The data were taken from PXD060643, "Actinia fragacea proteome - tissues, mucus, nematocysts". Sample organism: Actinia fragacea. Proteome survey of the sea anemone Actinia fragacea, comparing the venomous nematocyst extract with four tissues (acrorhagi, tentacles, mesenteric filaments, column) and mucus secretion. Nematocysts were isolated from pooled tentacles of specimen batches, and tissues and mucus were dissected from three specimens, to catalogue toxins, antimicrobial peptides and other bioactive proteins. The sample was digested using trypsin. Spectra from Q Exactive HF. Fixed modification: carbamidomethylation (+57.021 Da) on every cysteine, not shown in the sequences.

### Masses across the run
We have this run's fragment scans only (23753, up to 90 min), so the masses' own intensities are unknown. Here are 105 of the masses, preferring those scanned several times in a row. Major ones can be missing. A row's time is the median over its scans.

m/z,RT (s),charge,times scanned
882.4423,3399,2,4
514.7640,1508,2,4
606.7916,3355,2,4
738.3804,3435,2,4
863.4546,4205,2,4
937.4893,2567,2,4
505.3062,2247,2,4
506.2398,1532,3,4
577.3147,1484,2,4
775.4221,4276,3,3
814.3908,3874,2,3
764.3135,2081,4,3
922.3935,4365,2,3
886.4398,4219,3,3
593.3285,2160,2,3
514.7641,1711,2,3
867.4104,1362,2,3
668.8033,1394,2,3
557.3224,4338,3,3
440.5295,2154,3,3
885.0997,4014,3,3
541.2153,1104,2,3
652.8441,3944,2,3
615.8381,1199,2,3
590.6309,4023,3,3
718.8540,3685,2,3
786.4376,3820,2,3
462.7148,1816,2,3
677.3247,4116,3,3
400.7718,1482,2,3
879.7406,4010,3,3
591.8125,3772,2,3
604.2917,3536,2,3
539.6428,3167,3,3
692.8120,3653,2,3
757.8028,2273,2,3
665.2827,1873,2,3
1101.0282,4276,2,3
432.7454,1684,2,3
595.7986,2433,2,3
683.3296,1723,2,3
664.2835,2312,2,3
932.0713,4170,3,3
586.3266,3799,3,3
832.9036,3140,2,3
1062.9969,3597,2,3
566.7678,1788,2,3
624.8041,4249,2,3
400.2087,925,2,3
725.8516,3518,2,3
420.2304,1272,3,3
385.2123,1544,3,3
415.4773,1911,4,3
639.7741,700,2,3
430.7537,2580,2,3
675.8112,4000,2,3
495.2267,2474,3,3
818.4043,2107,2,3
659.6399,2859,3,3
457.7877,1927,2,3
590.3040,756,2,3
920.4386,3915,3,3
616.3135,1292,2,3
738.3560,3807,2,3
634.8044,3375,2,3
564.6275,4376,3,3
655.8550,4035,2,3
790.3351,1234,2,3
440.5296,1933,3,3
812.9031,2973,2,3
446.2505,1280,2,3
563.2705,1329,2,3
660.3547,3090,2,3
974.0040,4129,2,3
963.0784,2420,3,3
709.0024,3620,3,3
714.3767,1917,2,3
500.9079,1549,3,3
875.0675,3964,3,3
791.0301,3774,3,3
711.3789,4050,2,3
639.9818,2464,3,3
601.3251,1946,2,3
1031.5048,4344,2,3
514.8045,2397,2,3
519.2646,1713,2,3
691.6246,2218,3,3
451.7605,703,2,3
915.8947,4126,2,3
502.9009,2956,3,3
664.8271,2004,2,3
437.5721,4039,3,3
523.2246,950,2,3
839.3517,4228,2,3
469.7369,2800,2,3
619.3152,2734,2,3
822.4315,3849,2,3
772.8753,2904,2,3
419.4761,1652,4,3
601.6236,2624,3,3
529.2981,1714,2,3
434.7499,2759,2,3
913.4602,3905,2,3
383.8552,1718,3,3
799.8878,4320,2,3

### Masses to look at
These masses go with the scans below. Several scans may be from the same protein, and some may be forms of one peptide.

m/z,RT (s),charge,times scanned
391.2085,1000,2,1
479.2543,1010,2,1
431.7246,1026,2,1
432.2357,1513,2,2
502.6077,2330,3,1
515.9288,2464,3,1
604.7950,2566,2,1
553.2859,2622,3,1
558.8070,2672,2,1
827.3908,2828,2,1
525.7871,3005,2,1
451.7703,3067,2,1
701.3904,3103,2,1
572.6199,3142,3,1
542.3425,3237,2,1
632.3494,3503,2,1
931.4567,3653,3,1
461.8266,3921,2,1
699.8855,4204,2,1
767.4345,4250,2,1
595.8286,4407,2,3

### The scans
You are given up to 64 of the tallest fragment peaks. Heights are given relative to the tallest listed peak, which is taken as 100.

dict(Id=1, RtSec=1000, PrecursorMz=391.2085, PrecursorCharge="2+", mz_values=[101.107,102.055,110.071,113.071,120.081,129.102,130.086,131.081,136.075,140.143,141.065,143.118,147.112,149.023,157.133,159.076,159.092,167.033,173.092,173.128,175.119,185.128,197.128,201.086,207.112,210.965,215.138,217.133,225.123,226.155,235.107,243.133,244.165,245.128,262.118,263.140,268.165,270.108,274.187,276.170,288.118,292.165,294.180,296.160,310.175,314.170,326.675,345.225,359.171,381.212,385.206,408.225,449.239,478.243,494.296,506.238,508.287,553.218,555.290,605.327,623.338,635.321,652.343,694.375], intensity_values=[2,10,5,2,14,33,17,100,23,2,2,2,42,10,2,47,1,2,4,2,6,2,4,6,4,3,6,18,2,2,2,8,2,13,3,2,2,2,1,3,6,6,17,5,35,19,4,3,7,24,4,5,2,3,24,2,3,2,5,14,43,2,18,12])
Peptide: SAELAYK (confident, 99%)
Protein: Anoctamin (LOC116299980, A0A6P8I7M1, Actinia tenebrosa)
Annotation: 101.107 [immonium K], 102.055 [immonium E], 129.102 [y(1)-H2O+], 130.086 [y(1)-NH3+], 131.081 [a(2)+], 136.075 [immonium Y], 141.065 [b(2)-H2O+], 147.112 [y(1)+], 157.133 [internal-LA-CO], 159.076 [b(2)+], 173.092 [internal-AE-CO], 185.128 [internal-LA], 201.086 [internal-AE], 207.112 [internal-AY-CO], 215.138 [internal-EL-CO], 225.123 [internal-EL-H2O], 235.107 [internal-AY], 243.133 [internal-EL], 270.108 [b(3)-H2O+], 288.118 [b(3)+], 292.165 [y(2)-H2O+], 296.160 [internal-AEL-H2O], 310.175 [y(2)+], 314.170 [internal-AEL], 381.212 [y(3)+], 385.206 [internal-AELA], 494.296 [y(4)+], 605.327 [y(5)-H2O+], 623.338 [y(5)+], 694.375 [y(6)+]

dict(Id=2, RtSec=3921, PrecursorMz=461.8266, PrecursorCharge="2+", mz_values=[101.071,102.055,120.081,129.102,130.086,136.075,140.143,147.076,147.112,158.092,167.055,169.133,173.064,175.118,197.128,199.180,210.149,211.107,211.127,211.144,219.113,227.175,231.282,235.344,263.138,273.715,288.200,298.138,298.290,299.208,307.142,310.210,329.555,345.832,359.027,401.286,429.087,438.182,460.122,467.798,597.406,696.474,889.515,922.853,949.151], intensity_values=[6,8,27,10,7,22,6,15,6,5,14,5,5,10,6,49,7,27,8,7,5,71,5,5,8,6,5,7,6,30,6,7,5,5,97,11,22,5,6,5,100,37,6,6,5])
Peptide: LLVPVLIR (confident, 99%)
Protein: Mediator of RNA polymerase II transcription subunit 24 (LOC116307399, A0A6P8J6I8, Actinia tenebrosa)
Annotation: 158.092 [y(1)-NH3+], 169.133 [internal-VP-CO], 175.118 [y(1)+], 197.128 [internal-VP], 199.180 [a(2)+], 227.175 [b(2)+], 288.200 [y(2)+], 299.208 [y(5)++], 310.210 [internal-LVP], 401.286 [y(3)+], 597.406 [y(5)+], 696.474 [y(6)+]

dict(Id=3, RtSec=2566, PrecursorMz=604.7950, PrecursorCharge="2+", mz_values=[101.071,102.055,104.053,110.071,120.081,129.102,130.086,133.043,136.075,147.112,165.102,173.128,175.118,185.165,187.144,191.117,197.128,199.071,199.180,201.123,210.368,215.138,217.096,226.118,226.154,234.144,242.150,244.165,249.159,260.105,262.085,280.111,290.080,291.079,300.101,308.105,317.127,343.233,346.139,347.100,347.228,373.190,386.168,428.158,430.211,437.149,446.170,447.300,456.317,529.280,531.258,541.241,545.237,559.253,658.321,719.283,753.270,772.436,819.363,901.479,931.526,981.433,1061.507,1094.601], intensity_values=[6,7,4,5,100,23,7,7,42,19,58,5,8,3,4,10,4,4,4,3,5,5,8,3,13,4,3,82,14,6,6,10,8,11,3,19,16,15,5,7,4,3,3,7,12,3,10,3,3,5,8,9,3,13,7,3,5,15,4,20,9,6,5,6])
Peptide: FCEGMQIVPK (confident, 99%)
Protein: Anoctamin (LOC116299980, A0A6P8I7M1, Actinia tenebrosa)
Annotation: 101.071 [immonium Q], 102.055 [immonium E], 104.053 [immonium M], 120.081 [immonium F], 129.102 [y(1)-H2O+], 130.086 [y(1)-NH3+], 133.043 [immonium C(cam)], 147.112 [y(1)+], 197.128 [internal-VP], 226.154 [y(2)-H2O+], 242.150 [internal-QI], 244.165 [y(2)+], 260.105 [internal-MQ], 262.085 [internal-CE-CO], 280.111 [a(2)+], 290.080 [internal-CE], 308.105 [b(2)+], 317.127 [internal-GMQ], 343.233 [y(3)+], 347.100 [internal-CEG], 373.190 [internal-MQI], 430.211 [internal-GMQI], 437.149 [b(3)+], 446.170 [internal-EGMQ], 456.317 [y(4)+], 531.258 [y(9)++], 753.270 [b(6)+], 772.436 [y(7)+], 901.479 [y(8)+], 1061.507 [y(9)+]

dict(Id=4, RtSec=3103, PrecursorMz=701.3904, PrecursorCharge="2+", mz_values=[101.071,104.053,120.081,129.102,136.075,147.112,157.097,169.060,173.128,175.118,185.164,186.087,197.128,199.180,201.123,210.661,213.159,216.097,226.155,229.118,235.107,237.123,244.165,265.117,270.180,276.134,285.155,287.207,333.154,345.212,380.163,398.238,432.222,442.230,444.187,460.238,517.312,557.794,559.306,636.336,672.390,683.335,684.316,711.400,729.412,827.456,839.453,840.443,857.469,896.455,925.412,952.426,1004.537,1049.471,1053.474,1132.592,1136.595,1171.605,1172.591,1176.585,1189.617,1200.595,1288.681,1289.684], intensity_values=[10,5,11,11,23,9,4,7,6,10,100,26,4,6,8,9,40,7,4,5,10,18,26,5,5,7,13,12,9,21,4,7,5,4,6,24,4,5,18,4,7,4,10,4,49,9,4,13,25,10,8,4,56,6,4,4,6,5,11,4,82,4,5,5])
Peptide: IVGQFQGLVDTPK (confident, 99%)
Protein: Thioredoxin, mitochondrial-like (LOC116295391, A0A6P8HUS7, Actinia tenebrosa)
Annotation: 101.071 [immonium Q], 120.081 [immonium F], 129.102 [y(1)-H2O+], 147.112 [y(1)+], 157.097 [internal-VG], 185.164 [a(2)+], 186.087 [internal-GQ], 213.159 [b(2)+], 226.155 [y(2)-H2O+], 244.165 [y(2)+], 270.180 [b(3)+], 276.134 [internal-QF], 285.155 [internal-VGQ], 333.154 [internal-GQF], 345.212 [y(3)+], 398.238 [b(4)+], 432.222 [internal-VGQF], 442.230 [y(4)-H2O+], 460.238 [y(4)+], 557.794 [y(10)-H2O++], 559.306 [y(5)+], 636.336 [y(12)-NH3++], 672.390 [y(6)+], 711.400 [y(7)-H2O+], 729.412 [y(7)+], 839.453 [y(8)-H2O+], 840.443 [y(8)-NH3+], 857.469 [y(8)+], 1004.537 [y(9)+], 1132.592 [y(10)+], 1171.605 [y(11)-H2O+], 1172.591 [y(11)-NH3+], 1189.617 [y(11)+], 1288.681 [y(12)+], 1289.684 [y(12)+ iso1]

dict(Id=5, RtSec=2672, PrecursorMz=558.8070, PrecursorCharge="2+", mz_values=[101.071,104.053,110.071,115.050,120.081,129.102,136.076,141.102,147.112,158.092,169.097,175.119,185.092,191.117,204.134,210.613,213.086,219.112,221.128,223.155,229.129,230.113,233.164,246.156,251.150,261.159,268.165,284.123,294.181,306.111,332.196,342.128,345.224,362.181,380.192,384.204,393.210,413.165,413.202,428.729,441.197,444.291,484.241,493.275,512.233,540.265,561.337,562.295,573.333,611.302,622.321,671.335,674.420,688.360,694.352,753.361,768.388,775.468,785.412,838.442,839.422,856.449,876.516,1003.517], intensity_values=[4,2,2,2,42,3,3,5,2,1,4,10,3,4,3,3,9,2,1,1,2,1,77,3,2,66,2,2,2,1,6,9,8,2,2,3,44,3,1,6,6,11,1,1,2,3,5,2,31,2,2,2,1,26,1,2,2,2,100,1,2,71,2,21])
Peptide: IFAPDEVVAR (confident, 99%)
Protein: 60S ribosomal protein L18a (LOC116301669, A0A6P8IIP3, Actinia tenebrosa)
Annotation: 120.081 [immonium F], 141.102 [internal-AP-CO], 158.092 [y(1)-NH3+], 169.097 [internal-AP], 175.119 [y(1)+], 185.092 [internal-PD-CO], 191.117 [internal-FA-CO], 213.086 [internal-PD], 219.112 [internal-FA], 229.129 [y(2)-NH3+], 233.164 [a(2)+], 246.156 [y(2)+], 261.159 [b(2)+], 284.123 [internal-APD], 332.196 [b(3)+], 342.128 [internal-PDE], 345.224 [y(3)+], 384.204 [y(7)-H2O++], 393.210 [y(7)++], 413.165 [internal-APDE], 428.729 [y(8)++], 441.197 [internal-PDEV], 444.291 [y(4)+], 540.265 [internal-PDEVV], 573.333 [y(5)+], 611.302 [internal-PDEVVA], 671.335 [y(6)-NH3+], 688.360 [y(6)+], 768.388 [y(7)-NH3+], 785.412 [y(7)+], 838.442 [y(8)-H2O+], 839.422 [y(8)-NH3+], 856.449 [y(8)+], 1003.517 [y(9)+]

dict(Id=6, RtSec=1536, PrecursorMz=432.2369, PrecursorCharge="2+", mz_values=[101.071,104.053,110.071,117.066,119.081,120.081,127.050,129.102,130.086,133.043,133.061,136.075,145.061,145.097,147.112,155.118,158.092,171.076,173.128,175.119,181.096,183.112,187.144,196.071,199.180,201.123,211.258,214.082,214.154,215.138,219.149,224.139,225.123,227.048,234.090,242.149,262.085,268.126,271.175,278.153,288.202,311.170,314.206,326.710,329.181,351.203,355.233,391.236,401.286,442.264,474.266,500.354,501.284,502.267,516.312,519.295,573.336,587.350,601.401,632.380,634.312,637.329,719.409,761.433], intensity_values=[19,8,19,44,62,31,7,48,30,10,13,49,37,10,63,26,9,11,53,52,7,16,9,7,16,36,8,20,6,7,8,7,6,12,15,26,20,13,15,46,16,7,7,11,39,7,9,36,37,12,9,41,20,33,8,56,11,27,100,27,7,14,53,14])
Peptide: GSSIQIMK (confident, 99%)
Protein: 60S ribosomal protein L18a (LOC116301669, A0A6P8IIP3, Actinia tenebrosa)
Annotation: 101.071 [immonium Q], 104.053 [immonium M], 117.066 [a(2)+], 127.050 [b(2)-H2O+], 129.102 [y(1)-H2O+], 130.086 [y(1)-NH3+], 145.061 [b(2)+], 147.112 [y(1)+], 214.082 [b(3)-H2O+], 278.153 [y(2)+], 311.170 [internal-SIQ-H2O], 329.181 [internal-SIQ], 351.203 [y(6)-H2O++], 355.233 [internal-IQI], 391.236 [y(3)+], 442.264 [internal-SIQI], 501.284 [y(4)-H2O+], 502.267 [y(4)-NH3+], 519.295 [y(4)+], 632.380 [y(5)+], 719.409 [y(6)+]

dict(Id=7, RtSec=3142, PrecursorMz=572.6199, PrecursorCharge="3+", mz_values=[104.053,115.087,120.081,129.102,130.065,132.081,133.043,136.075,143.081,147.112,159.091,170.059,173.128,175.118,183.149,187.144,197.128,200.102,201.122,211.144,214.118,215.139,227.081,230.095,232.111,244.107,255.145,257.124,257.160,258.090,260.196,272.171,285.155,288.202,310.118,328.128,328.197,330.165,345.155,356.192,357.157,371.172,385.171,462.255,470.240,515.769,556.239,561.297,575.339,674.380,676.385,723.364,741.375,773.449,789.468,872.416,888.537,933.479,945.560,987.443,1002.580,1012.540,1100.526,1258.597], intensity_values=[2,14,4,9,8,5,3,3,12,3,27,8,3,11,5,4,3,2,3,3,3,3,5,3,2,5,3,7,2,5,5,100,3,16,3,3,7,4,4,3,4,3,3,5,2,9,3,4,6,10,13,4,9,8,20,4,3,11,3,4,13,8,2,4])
Peptide: WGTLDMPSEALKDPR (fairly confident, 85%) or anything else (doubtful, 15%)
Protein: Anoctamin (LOC116299980, A0A6P8I7M1, Actinia tenebrosa)
Annotation: 104.053 [immonium M], 159.091 [immonium W], 175.118 [y(1)+], 244.107 [b(2)+], 255.145 [y(2)-NH3+], 272.171 [y(2)+], 330.165 [internal-TLD], 345.155 [b(3)+], 385.171 [internal-PSEA], 1012.540 [y(9)+], 1258.597 [y(11)+]

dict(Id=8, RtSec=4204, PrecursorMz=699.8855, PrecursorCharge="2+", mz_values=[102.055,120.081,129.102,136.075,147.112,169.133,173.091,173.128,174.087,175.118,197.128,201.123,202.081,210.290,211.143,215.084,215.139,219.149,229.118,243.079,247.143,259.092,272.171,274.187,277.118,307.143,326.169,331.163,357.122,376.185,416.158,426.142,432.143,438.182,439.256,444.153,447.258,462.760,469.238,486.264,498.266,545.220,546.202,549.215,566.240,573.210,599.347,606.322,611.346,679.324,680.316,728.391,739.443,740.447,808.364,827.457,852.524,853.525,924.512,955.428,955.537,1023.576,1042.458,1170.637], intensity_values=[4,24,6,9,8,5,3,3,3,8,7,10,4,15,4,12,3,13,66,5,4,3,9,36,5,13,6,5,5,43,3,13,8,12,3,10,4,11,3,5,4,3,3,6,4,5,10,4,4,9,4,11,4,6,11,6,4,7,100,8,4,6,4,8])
Peptide: VEFVPVELPDVR (confident, 99%)
Protein: Myotubularin-related protein 13-like (LOC116295997, A0A6P8I4X6, Actinia tenebrosa)
Annotation: 102.055 [immonium E], 120.081 [immonium F], 169.133 [internal-VP-CO], 175.118 [y(1)+], 197.128 [internal-VP], 201.123 [a(2)+], 211.143 [internal-LP], 219.149 [internal-FV-CO], 229.118 [b(2)+], 247.143 [internal-FV], 274.187 [y(2)+], 277.118 [internal-EF], 326.169 [internal-PVE], 376.185 [b(3)+], 439.256 [internal-PVEL], 462.760 [y(8)++], 469.238 [y(4)-NH3+], 486.264 [y(4)+], 599.347 [y(5)+], 728.391 [y(6)+], 827.457 [y(7)+], 924.512 [y(8)+], 1023.576 [y(9)+], 1170.637 [y(10)+]

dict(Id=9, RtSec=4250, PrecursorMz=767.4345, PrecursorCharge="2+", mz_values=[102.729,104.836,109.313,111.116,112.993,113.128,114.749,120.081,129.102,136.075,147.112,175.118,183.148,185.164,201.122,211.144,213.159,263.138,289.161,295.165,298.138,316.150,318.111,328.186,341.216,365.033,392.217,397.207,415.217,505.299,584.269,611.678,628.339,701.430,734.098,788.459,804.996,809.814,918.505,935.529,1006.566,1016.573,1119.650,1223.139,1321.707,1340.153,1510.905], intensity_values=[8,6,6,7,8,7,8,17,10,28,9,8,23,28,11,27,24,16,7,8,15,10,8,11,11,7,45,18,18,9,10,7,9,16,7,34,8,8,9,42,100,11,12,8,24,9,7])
Peptide: VLDSIAFSTLVVNR (confident, 99%)
Protein: Myotubularin-related protein 13-like (LOC116295997, A0A6P8I4X6, Actinia tenebrosa)
Annotation: 120.081 [immonium F], 175.118 [y(1)+], 185.164 [a(2)+], 201.122 [internal-SI], 213.159 [b(2)+], 289.161 [y(2)+], 298.138 [internal-LDS-H2O], 316.150 [internal-LDS], 328.186 [b(3)+], 397.207 [b(4)-H2O+], 415.217 [b(4)+], 701.430 [y(6)+], 788.459 [y(7)+], 918.505 [y(8)-NH3+], 935.529 [y(8)+], 1006.566 [y(9)+], 1119.650 [y(10)+], 1321.707 [y(12)+]

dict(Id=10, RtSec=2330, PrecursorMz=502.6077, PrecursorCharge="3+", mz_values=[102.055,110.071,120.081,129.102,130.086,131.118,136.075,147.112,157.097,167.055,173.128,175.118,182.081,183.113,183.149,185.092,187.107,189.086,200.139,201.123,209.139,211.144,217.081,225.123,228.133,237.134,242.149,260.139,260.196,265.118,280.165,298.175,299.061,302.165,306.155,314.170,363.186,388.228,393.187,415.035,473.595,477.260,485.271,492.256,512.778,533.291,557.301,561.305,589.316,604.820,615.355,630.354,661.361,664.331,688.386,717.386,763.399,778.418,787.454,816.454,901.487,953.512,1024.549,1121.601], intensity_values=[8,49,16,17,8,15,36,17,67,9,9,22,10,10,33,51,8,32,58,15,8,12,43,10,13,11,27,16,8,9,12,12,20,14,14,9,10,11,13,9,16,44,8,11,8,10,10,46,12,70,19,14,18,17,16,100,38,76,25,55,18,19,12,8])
Peptide: SPISPAHVSELVNR (confident, 99%)
Protein: Alpha-aminoadipic semialdehyde synthase, mitochondrial-like (LOC116286530, A0A6P8GZJ6, Actinia tenebrosa)
Annotation: 102.055 [immonium E], 110.071 [immonium H], 157.097 [a(2)+], 173.128 [internal-IS-CO], 175.118 [y(1)+], 183.113 [internal-IS-H2O], 183.149 [internal-PI-CO], 185.092 [b(2)+], 187.107 [internal-VS], 189.086 [internal-SE-CO], 201.123 [internal-IS], 209.139 [internal-HV-CO], 211.144 [internal-PI], 217.081 [internal-SE], 237.134 [internal-HV], 280.165 [b(3)-H2O+], 298.175 [b(3)+], 306.155 [internal-PAH], 388.228 [y(3)+], 393.187 [internal-SPAH], 473.595 [y(13)+++], 477.260 [y(8)++], 492.256 [internal-PAHVS], 512.778 [y(9)++], 561.305 [y(10)++], 604.820 [y(11)++], 630.354 [y(5)+], 661.361 [y(12)++], 717.386 [y(6)+], 816.454 [y(7)+], 953.512 [y(8)+], 1024.549 [y(9)+], 1121.601 [y(10)+]

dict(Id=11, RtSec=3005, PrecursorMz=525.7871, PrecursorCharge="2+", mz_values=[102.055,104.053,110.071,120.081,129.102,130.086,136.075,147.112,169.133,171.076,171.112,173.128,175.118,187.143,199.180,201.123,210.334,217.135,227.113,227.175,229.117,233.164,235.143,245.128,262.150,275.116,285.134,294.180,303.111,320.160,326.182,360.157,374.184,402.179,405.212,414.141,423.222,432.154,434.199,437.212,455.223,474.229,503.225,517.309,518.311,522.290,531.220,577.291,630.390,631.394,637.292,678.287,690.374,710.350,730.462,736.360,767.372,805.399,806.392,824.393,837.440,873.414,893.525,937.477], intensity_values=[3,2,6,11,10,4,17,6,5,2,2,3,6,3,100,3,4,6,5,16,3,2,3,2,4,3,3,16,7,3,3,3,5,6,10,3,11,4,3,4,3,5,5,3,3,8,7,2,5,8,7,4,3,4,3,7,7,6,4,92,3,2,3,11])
Peptide: LIGGGMVEFK (confident, 99%)
Protein: Anoctamin (LOC116299980, A0A6P8I7M1, Actinia tenebrosa)
Annotation: 102.055 [immonium E], 104.053 [immonium M], 120.081 [immonium F], 129.102 [y(1)-H2O+], 130.086 [y(1)-NH3+], 147.112 [y(1)+], 171.112 [internal-IG], 199.180 [a(2)+], 201.123 [internal-VE-CO], 227.175 [b(2)+], 229.117 [internal-VE], 294.180 [y(2)+], 303.111 [internal-GGGM], 360.157 [internal-MVE], 405.212 [y(3)-H2O+], 423.222 [y(3)+], 522.290 [y(4)+], 710.350 [y(6)+], 767.372 [y(7)+], 824.393 [y(8)+], 937.477 [y(9)+]

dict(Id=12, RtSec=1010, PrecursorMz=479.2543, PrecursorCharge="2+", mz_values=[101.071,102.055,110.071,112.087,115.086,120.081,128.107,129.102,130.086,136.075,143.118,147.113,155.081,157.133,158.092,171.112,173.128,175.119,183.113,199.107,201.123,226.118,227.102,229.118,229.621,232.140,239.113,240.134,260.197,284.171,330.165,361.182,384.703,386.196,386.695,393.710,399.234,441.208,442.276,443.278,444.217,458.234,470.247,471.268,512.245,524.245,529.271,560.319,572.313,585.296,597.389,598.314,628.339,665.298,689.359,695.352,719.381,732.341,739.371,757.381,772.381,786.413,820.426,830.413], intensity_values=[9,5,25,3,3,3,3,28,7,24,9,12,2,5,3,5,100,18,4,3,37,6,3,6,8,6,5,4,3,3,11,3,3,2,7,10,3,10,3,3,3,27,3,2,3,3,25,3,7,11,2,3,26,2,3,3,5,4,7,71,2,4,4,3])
Peptide: TVEVAPGER (confident, 99%)
Protein: Alpha-aminoadipic semialdehyde synthase, mitochondrial-like (LOC116286530, A0A6P8GZJ6, Actinia tenebrosa)
Annotation: 102.055 [immonium E], 112.087 [immonium R-NH3], 143.118 [internal-VA-CO], 155.081 [internal-PG], 158.092 [y(1)-NH3+], 171.112 [internal-VA], 173.128 [a(2)+], 175.119 [y(1)+], 183.113 [b(2)-H2O+], 201.123 [b(2)+], 226.118 [internal-APG], 229.118 [internal-VE], 229.621 [y(4)++], 330.165 [b(3)+], 361.182 [y(3)+], 441.208 [y(4)-NH3+], 458.234 [y(4)+], 470.247 [p-H2O++], 512.245 [y(5)-NH3+], 529.271 [y(5)+], 628.339 [y(6)+], 739.371 [y(7)-H2O+], 757.381 [y(7)+]

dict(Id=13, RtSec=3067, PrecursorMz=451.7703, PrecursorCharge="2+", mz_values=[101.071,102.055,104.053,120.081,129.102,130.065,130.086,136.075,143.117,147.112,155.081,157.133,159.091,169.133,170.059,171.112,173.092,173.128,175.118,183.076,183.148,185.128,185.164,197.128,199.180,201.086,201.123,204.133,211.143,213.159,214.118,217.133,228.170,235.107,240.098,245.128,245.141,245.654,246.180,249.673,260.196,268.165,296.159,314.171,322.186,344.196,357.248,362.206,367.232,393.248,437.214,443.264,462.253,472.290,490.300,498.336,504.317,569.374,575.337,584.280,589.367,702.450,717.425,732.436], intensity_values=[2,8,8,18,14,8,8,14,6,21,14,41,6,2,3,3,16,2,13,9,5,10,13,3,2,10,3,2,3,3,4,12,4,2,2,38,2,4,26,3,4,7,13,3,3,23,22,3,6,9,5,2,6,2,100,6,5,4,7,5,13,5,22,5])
Peptide: EALVPFVK (confident, 99%)
Protein: Anoctamin (LOC116299980, A0A6P8I7M1, Actinia tenebrosa)
Annotation: 102.055 [a(1)+], 120.081 [immonium F], 129.102 [y(1)-H2O+], 130.086 [y(1)-NH3+], 147.112 [y(1)+], 157.133 [internal-AL-CO], 169.133 [internal-VP-CO], 173.092 [a(2)+], 183.076 [b(2)-H2O+], 185.128 [internal-AL], 185.164 [internal-LV-CO], 197.128 [internal-VP], 201.086 [b(2)+], 213.159 [internal-LV], 217.133 [internal-PF-CO], 228.170 [y(2)-H2O+], 245.128 [internal-PF], 245.654 [y(4)++], 246.180 [y(2)+], 296.159 [b(3)-H2O+], 314.171 [b(3)+], 344.196 [internal-VPF], 393.248 [y(3)+], 443.264 [internal-VPFV], 472.290 [y(4)-H2O+], 490.300 [y(4)+], 589.367 [y(5)+], 702.450 [y(6)+]

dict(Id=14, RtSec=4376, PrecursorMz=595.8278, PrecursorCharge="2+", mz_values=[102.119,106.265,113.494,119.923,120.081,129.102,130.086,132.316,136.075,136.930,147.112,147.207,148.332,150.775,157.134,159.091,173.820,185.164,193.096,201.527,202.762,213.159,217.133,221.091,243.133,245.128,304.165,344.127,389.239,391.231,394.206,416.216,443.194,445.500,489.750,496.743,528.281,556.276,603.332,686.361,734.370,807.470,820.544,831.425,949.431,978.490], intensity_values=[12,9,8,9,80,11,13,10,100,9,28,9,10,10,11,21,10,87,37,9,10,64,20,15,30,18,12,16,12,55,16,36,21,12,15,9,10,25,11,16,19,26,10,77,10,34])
Peptide: LVFPMDVLEK (confident, 99%)
Protein: Minor histocompatibility antigen H13-like isoform X1 (LOC116287272, A0A6P8H2Y0, Actinia tenebrosa)
Annotation: 120.081 [immonium F], 129.102 [y(1)-H2O+], 130.086 [y(1)-NH3+], 147.112 [y(1)+], 185.164 [a(2)+], 213.159 [b(2)+], 217.133 [internal-FP-CO], 243.133 [internal-LE], 245.128 [internal-FP], 344.127 [internal-PMD], 389.239 [y(3)+], 416.216 [y(7)++], 443.194 [internal-PMDV], 489.750 [y(8)++], 556.276 [internal-PMDVL], 603.332 [y(5)+], 734.370 [y(6)+], 831.425 [y(7)+], 978.490 [y(8)+]

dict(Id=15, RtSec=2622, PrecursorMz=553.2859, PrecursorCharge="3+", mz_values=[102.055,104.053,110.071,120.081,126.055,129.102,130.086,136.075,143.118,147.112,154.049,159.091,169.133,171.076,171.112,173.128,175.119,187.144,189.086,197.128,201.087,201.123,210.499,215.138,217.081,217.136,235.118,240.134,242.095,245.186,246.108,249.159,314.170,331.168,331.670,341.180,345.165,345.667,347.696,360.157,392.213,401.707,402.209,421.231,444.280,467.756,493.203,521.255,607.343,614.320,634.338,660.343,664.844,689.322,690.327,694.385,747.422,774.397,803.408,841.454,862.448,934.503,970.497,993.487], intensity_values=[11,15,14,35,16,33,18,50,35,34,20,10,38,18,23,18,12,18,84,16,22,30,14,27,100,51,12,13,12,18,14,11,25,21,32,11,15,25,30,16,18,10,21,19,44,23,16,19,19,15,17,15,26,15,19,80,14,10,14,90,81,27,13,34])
Peptide: SEITGSLEPHYPSIK (confident, 99%)
Protein: Anoctamin (LOC116299980, A0A6P8I7M1, Actinia tenebrosa)
Annotation: 102.055 [immonium E], 110.071 [immonium H], 129.102 [y(1)-H2O+], 130.086 [y(1)-NH3+], 136.075 [immonium Y], 147.112 [y(1)+], 189.086 [a(2)+], 217.081 [b(2)+], 246.108 [internal-TGS], 421.231 [y(7)++], 444.280 [y(4)+], 607.343 [y(5)+], 614.320 [y(11)++], 664.844 [y(12)++], 841.454 [y(7)+], 970.497 [y(8)+]

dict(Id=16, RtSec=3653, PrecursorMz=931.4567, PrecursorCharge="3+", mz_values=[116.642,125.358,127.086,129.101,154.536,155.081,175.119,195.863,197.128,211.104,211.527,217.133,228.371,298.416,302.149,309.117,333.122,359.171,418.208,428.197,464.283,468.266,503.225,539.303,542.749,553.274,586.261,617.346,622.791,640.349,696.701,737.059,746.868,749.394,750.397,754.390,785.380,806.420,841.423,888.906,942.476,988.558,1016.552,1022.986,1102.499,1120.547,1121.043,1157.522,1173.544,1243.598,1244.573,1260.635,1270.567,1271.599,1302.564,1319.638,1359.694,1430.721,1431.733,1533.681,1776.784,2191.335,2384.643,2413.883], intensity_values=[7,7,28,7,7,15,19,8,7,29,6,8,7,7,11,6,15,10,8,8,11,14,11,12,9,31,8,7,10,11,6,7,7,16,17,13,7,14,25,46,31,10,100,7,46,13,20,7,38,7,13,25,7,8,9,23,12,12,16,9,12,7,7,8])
Peptide: GPPGPFPVGPIPFGGSSAACTSNTAGHVR (confident, 99%)
Protein: Ficolin-2-like (LOC116299610, A0A6P8IEA9, Actinia tenebrosa)
Annotation: 127.086 [a(2)+], 155.081 [b(2)+], 175.119 [y(1)+], 197.128 [internal-PV], 302.149 [internal-GPF], 333.122 [internal-ACT], 359.171 [internal-PFGG], 464.283 [internal-PVGPI], 468.266 [y(4)+], 539.303 [y(5)+], 542.749 [y(10)-H2O++], 553.274 [b(6)+], 622.791 [y(12)++], 640.349 [y(6)+], 749.394 [b(8)+], 754.390 [y(7)+], 806.420 [b(9)+], 841.423 [y(8)+], 888.906 [y(18)++], 942.476 [y(9)+], 988.558 [a(11)+], 1016.552 [b(11)+], 1102.499 [y(10)+], 1120.547 [y(23)++], 1121.043 [y(23)++ iso1], 1173.544 [y(11)+], 1244.573 [y(12)+], 1319.638 [y(27)++], 1776.784 [y(18)+]

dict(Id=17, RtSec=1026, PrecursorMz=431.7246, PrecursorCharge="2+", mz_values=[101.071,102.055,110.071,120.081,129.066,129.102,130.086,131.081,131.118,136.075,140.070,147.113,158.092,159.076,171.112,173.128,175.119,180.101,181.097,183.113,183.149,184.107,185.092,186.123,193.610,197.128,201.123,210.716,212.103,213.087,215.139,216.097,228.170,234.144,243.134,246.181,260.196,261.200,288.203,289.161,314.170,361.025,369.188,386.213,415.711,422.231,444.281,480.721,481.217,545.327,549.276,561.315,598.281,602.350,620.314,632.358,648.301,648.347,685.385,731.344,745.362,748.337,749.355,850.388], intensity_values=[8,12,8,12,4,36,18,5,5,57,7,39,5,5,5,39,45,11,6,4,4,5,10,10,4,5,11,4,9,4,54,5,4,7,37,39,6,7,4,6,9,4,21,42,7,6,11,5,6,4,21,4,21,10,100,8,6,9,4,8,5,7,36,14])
Peptide: LEAYPNR (confident, 99%)
Protein: Alpha-aminoadipic semialdehyde synthase, mitochondrial-like (LOC116286530, A0A6P8GZJ6, Actinia tenebrosa)
Annotation: 102.055 [immonium E], 136.075 [immonium Y], 158.092 [y(1)-NH3+], 175.119 [y(1)+], 184.107 [internal-PN-CO], 212.103 [internal-PN], 215.139 [a(2)+], 243.134 [b(2)+], 289.161 [y(2)+], 314.170 [b(3)+], 369.188 [y(3)-NH3+], 386.213 [y(3)+], 549.276 [y(4)+], 620.314 [y(5)+], 731.344 [y(6)-H2O+], 749.355 [y(6)+]

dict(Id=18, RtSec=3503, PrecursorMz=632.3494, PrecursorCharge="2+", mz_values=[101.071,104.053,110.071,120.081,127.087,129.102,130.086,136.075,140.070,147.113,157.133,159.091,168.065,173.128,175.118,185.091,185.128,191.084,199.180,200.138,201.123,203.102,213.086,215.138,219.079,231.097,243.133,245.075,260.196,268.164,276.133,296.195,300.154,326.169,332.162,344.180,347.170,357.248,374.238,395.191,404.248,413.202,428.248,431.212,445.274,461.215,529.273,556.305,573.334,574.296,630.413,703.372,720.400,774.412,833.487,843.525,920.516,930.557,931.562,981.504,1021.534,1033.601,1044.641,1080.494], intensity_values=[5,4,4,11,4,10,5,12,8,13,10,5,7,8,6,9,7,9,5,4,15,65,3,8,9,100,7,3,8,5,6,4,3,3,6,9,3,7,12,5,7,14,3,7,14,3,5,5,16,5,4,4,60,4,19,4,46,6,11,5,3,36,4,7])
Peptide: TELSIFQANLK (confident, 99%)
Protein: Dual serine/threonine and tyrosine protein kinase (LOC116307815, A0A6P8J871, Actinia tenebrosa)
Annotation: 101.071 [immonium Q], 120.081 [immonium F], 129.102 [y(1)-H2O+], 130.086 [y(1)-NH3+], 147.113 [y(1)+], 173.128 [internal-LS-CO], 201.123 [internal-LS], 203.102 [a(2)+], 213.086 [b(2)-H2O+], 215.138 [internal-EL-CO], 231.097 [b(2)+], 243.133 [internal-EL], 260.196 [y(2)+], 276.133 [internal-FQ], 326.169 [b(3)-H2O+], 344.180 [b(3)+], 347.170 [internal-FQA], 374.238 [y(3)+], 413.202 [b(4)-H2O+], 428.248 [y(4)-NH3+], 431.212 [b(4)+], 445.274 [y(4)+], 461.215 [internal-FQAN], 556.305 [y(5)-NH3+], 573.334 [y(5)+], 703.372 [y(6)-NH3+], 720.400 [y(6)+], 833.487 [y(7)+], 920.516 [y(8)+], 1033.601 [y(9)+]

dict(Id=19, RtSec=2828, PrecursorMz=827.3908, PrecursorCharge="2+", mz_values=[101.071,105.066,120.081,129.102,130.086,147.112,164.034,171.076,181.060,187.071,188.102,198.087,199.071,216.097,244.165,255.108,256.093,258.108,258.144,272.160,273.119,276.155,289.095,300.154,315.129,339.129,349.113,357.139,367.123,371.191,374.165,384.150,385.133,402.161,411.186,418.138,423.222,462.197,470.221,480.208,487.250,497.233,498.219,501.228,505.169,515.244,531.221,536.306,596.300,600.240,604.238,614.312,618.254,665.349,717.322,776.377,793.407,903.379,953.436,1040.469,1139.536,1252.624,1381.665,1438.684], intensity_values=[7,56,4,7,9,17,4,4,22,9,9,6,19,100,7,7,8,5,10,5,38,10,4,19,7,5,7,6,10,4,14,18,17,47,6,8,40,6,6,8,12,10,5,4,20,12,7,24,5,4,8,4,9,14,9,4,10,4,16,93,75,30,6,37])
Peptide: SQGEIVSCQEIFEK (confident, 99%)
Protein: 60S ribosomal protein L18a (LOC116301669, A0A6P8IIP3, Actinia tenebrosa)
Annotation: 101.071 [immonium Q], 120.081 [immonium F], 129.102 [y(1)-H2O+], 130.086 [y(1)-NH3+], 147.112 [y(1)+], 187.071 [internal-GE], 188.102 [a(2)+], 198.087 [b(2)-H2O+], 199.071 [b(2)-NH3+], 216.097 [b(2)+], 255.108 [b(3)-H2O+], 256.093 [b(3)-NH3+], 258.108 [internal-QE], 258.144 [y(2)-H2O+], 273.119 [b(3)+], 276.155 [y(2)+], 289.095 [internal-CQ], 300.154 [internal-GEI], 315.129 [internal-QGE], 371.191 [internal-QEI], 374.165 [a(4)+], 384.150 [b(4)-H2O+], 385.133 [b(4)-NH3+], 402.161 [b(4)+], 418.138 [internal-CQE], 423.222 [y(3)+], 487.250 [a(5)+], 497.233 [b(5)-H2O+], 498.219 [b(5)-NH3+], 505.169 [internal-SCQE], 515.244 [b(5)+], 531.221 [internal-CQEI], 536.306 [y(4)+], 596.300 [b(6)-H2O+], 614.312 [b(6)+], 665.349 [y(5)+], 776.377 [y(6)-NH3+], 793.407 [y(6)+], 953.436 [y(7)+], 1040.469 [y(8)+], 1139.536 [y(9)+], 1252.624 [y(10)+], 1381.665 [y(11)+], 1438.684 [y(12)+]

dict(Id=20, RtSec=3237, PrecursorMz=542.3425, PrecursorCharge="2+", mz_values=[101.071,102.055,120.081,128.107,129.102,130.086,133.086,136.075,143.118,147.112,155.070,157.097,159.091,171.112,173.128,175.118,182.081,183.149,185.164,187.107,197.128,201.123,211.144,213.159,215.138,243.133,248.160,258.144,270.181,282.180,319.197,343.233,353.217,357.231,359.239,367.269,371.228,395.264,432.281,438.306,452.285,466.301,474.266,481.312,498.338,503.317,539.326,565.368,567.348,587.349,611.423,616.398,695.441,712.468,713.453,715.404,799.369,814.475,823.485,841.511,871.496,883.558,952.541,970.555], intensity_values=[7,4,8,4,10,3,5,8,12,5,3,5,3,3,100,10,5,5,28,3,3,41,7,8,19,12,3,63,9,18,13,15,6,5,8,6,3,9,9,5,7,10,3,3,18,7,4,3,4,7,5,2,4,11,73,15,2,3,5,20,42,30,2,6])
Peptide: TVGIPLAIATK (confident, 99%)
Protein: Alpha-aminoadipic semialdehyde synthase, mitochondrial-like (LOC116286530, A0A6P8GZJ6, Actinia tenebrosa)
Annotation: 129.102 [y(1)-H2O+], 130.086 [y(1)-NH3+], 143.118 [internal-GI-CO], 147.112 [y(1)+], 157.097 [internal-VG], 171.112 [internal-GI], 173.128 [a(2)+], 183.149 [internal-IP-CO], 201.123 [b(2)+], 211.144 [internal-IP], 248.160 [y(2)+], 258.144 [b(3)+], 270.181 [internal-VGI], 282.180 [internal-PLA], 319.197 [y(3)+], 343.233 [a(4)+], 353.217 [b(4)-H2O+], 357.231 [y(7)++], 371.228 [b(4)+], 395.264 [internal-IPLA], 432.281 [y(4)+], 466.301 [internal-PLAIA], 503.317 [y(5)+], 567.348 [internal-PLAIAT], 616.398 [y(6)+], 695.441 [y(7)-H2O+], 713.453 [y(7)+], 883.558 [y(9)+]

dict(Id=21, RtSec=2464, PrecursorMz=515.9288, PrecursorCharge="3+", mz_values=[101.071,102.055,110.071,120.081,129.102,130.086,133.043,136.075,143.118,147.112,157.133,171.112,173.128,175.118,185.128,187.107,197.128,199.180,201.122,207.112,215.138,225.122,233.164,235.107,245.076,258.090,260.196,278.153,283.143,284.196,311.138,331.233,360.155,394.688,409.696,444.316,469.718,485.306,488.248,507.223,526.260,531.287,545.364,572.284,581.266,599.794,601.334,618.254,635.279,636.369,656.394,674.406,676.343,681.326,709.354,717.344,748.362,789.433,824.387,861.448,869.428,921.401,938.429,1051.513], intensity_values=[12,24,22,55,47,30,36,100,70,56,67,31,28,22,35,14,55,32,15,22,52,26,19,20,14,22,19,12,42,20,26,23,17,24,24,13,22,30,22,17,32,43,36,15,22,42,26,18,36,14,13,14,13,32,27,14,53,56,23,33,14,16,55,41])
Peptide: LAYFLNDKENYR (confident, 99%)
Protein: Anoctamin (LOC116299980, A0A6P8I7M1, Actinia tenebrosa)
Annotation: 102.055 [immonium E], 120.081 [immonium F], 136.075 [immonium Y], 157.133 [a(2)+], 175.118 [y(1)+], 185.128 [b(2)+], 469.718 [y(7)++], 526.260 [y(8)++], 581.266 [y(4)+], 599.794 [y(9)++], 681.326 [y(10)++], 709.354 [y(5)+], 824.387 [y(6)+], 921.401 [y(7)-NH3+], 938.429 [y(7)+], 1051.513 [y(8)+]

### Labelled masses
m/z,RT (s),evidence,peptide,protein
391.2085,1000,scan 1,SAELAYK,Anoctamin (A0A6P8I7M1)
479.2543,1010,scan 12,TVEVAPGER,"Alpha-aminoadipic semialdehyde synthase, mitochondrial-like (A0A6P8GZJ6)"
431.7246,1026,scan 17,LEAYPNR,"Alpha-aminoadipic semialdehyde synthase, mitochondrial-like (A0A6P8GZJ6)"
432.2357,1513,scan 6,GSSIQIMK,60S ribosomal protein L18a (A0A6P8IIP3)
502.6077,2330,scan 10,SPISPAHVSELVNR,"Alpha-aminoadipic semialdehyde synthase, mitochondrial-like (A0A6P8GZJ6)"
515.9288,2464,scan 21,LAYFLNDKENYR,Anoctamin (A0A6P8I7M1)
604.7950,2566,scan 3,FCEGMQIVPK,Anoctamin (A0A6P8I7M1)
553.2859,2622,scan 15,SEITGSLEPHYPSIK,Anoctamin (A0A6P8I7M1)
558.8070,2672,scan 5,IFAPDEVVAR,60S ribosomal protein L18a (A0A6P8IIP3)
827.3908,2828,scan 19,SQGEIVSCQEIFEK,60S ribosomal protein L18a (A0A6P8IIP3)
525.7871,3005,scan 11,LIGGGMVEFK,Anoctamin (A0A6P8I7M1)
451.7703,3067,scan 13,EALVPFVK,Anoctamin (A0A6P8I7M1)
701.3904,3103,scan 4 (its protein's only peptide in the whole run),IVGQFQGLVDTPK,"Thioredoxin, mitochondrial-like (A0A6P8HUS7) (rests on one peptide)"
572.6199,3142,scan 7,WGTLDMPSEALKDPR,Anoctamin (A0A6P8I7M1)
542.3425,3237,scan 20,TVGIPLAIATK,"Alpha-aminoadipic semialdehyde synthase, mitochondrial-like (A0A6P8GZJ6)"
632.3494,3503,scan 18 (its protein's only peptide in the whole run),TELSIFQANLK,Dual serine/threonine and tyrosine protein kinase (A0A6P8J871) (rests on one peptide)
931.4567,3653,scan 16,GPPGPFPVGPIPFGGSSAACTSNTAGHVR,Ficolin-2-like (A0A6P8IEA9)
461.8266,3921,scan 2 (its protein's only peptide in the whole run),LLVPVLIR,Mediator of RNA polymerase II transcription subunit 24 (A0A6P8J6I8) (rests on one peptide)
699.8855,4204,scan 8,VEFVPVELPDVR,Myotubularin-related protein 13-like (A0A6P8I4X6)
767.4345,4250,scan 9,VLDSIAFSTLVVNR,Myotubularin-related protein 13-like (A0A6P8I4X6)
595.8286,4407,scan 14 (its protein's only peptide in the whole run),LVFPMDVLEK,Minor histocompatibility antigen H13-like isoform X1 (A0A6P8H2Y0) (rests on one peptide)

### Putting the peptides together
- Scans 1, 3, 7, 11, 13, 15 and 21: 7 peptides of Anoctamin (LOC116299980, A0A6P8I7M1, Actinia tenebrosa). These scans cover residues 116-125, 171-180, 288-309, 319-333, 399-410 and 467-474 of its 702 residues.
- Scans 5, 6 and 19: 3 peptides of 60S ribosomal protein L18a (LOC116301669, A0A6P8IIP3, Actinia tenebrosa). These scans cover residues 32-41, 57-70 and 121-128 of its 176 residues.
- Scans 8 and 9: 2 peptides of Myotubularin-related protein 13-like (LOC116295997, A0A6P8I4X6, Actinia tenebrosa). These scans cover residues 423-436 and 1386-1397 of its 1943 residues.
- Scans 10, 12, 17 and 20: 4 peptides of Alpha-aminoadipic semialdehyde synthase, mitochondrial-like (LOC116286530, A0A6P8GZJ6, Actinia tenebrosa). These scans cover residues 51-64, 691-699, 715-721 and 889-899 of its 941 residues.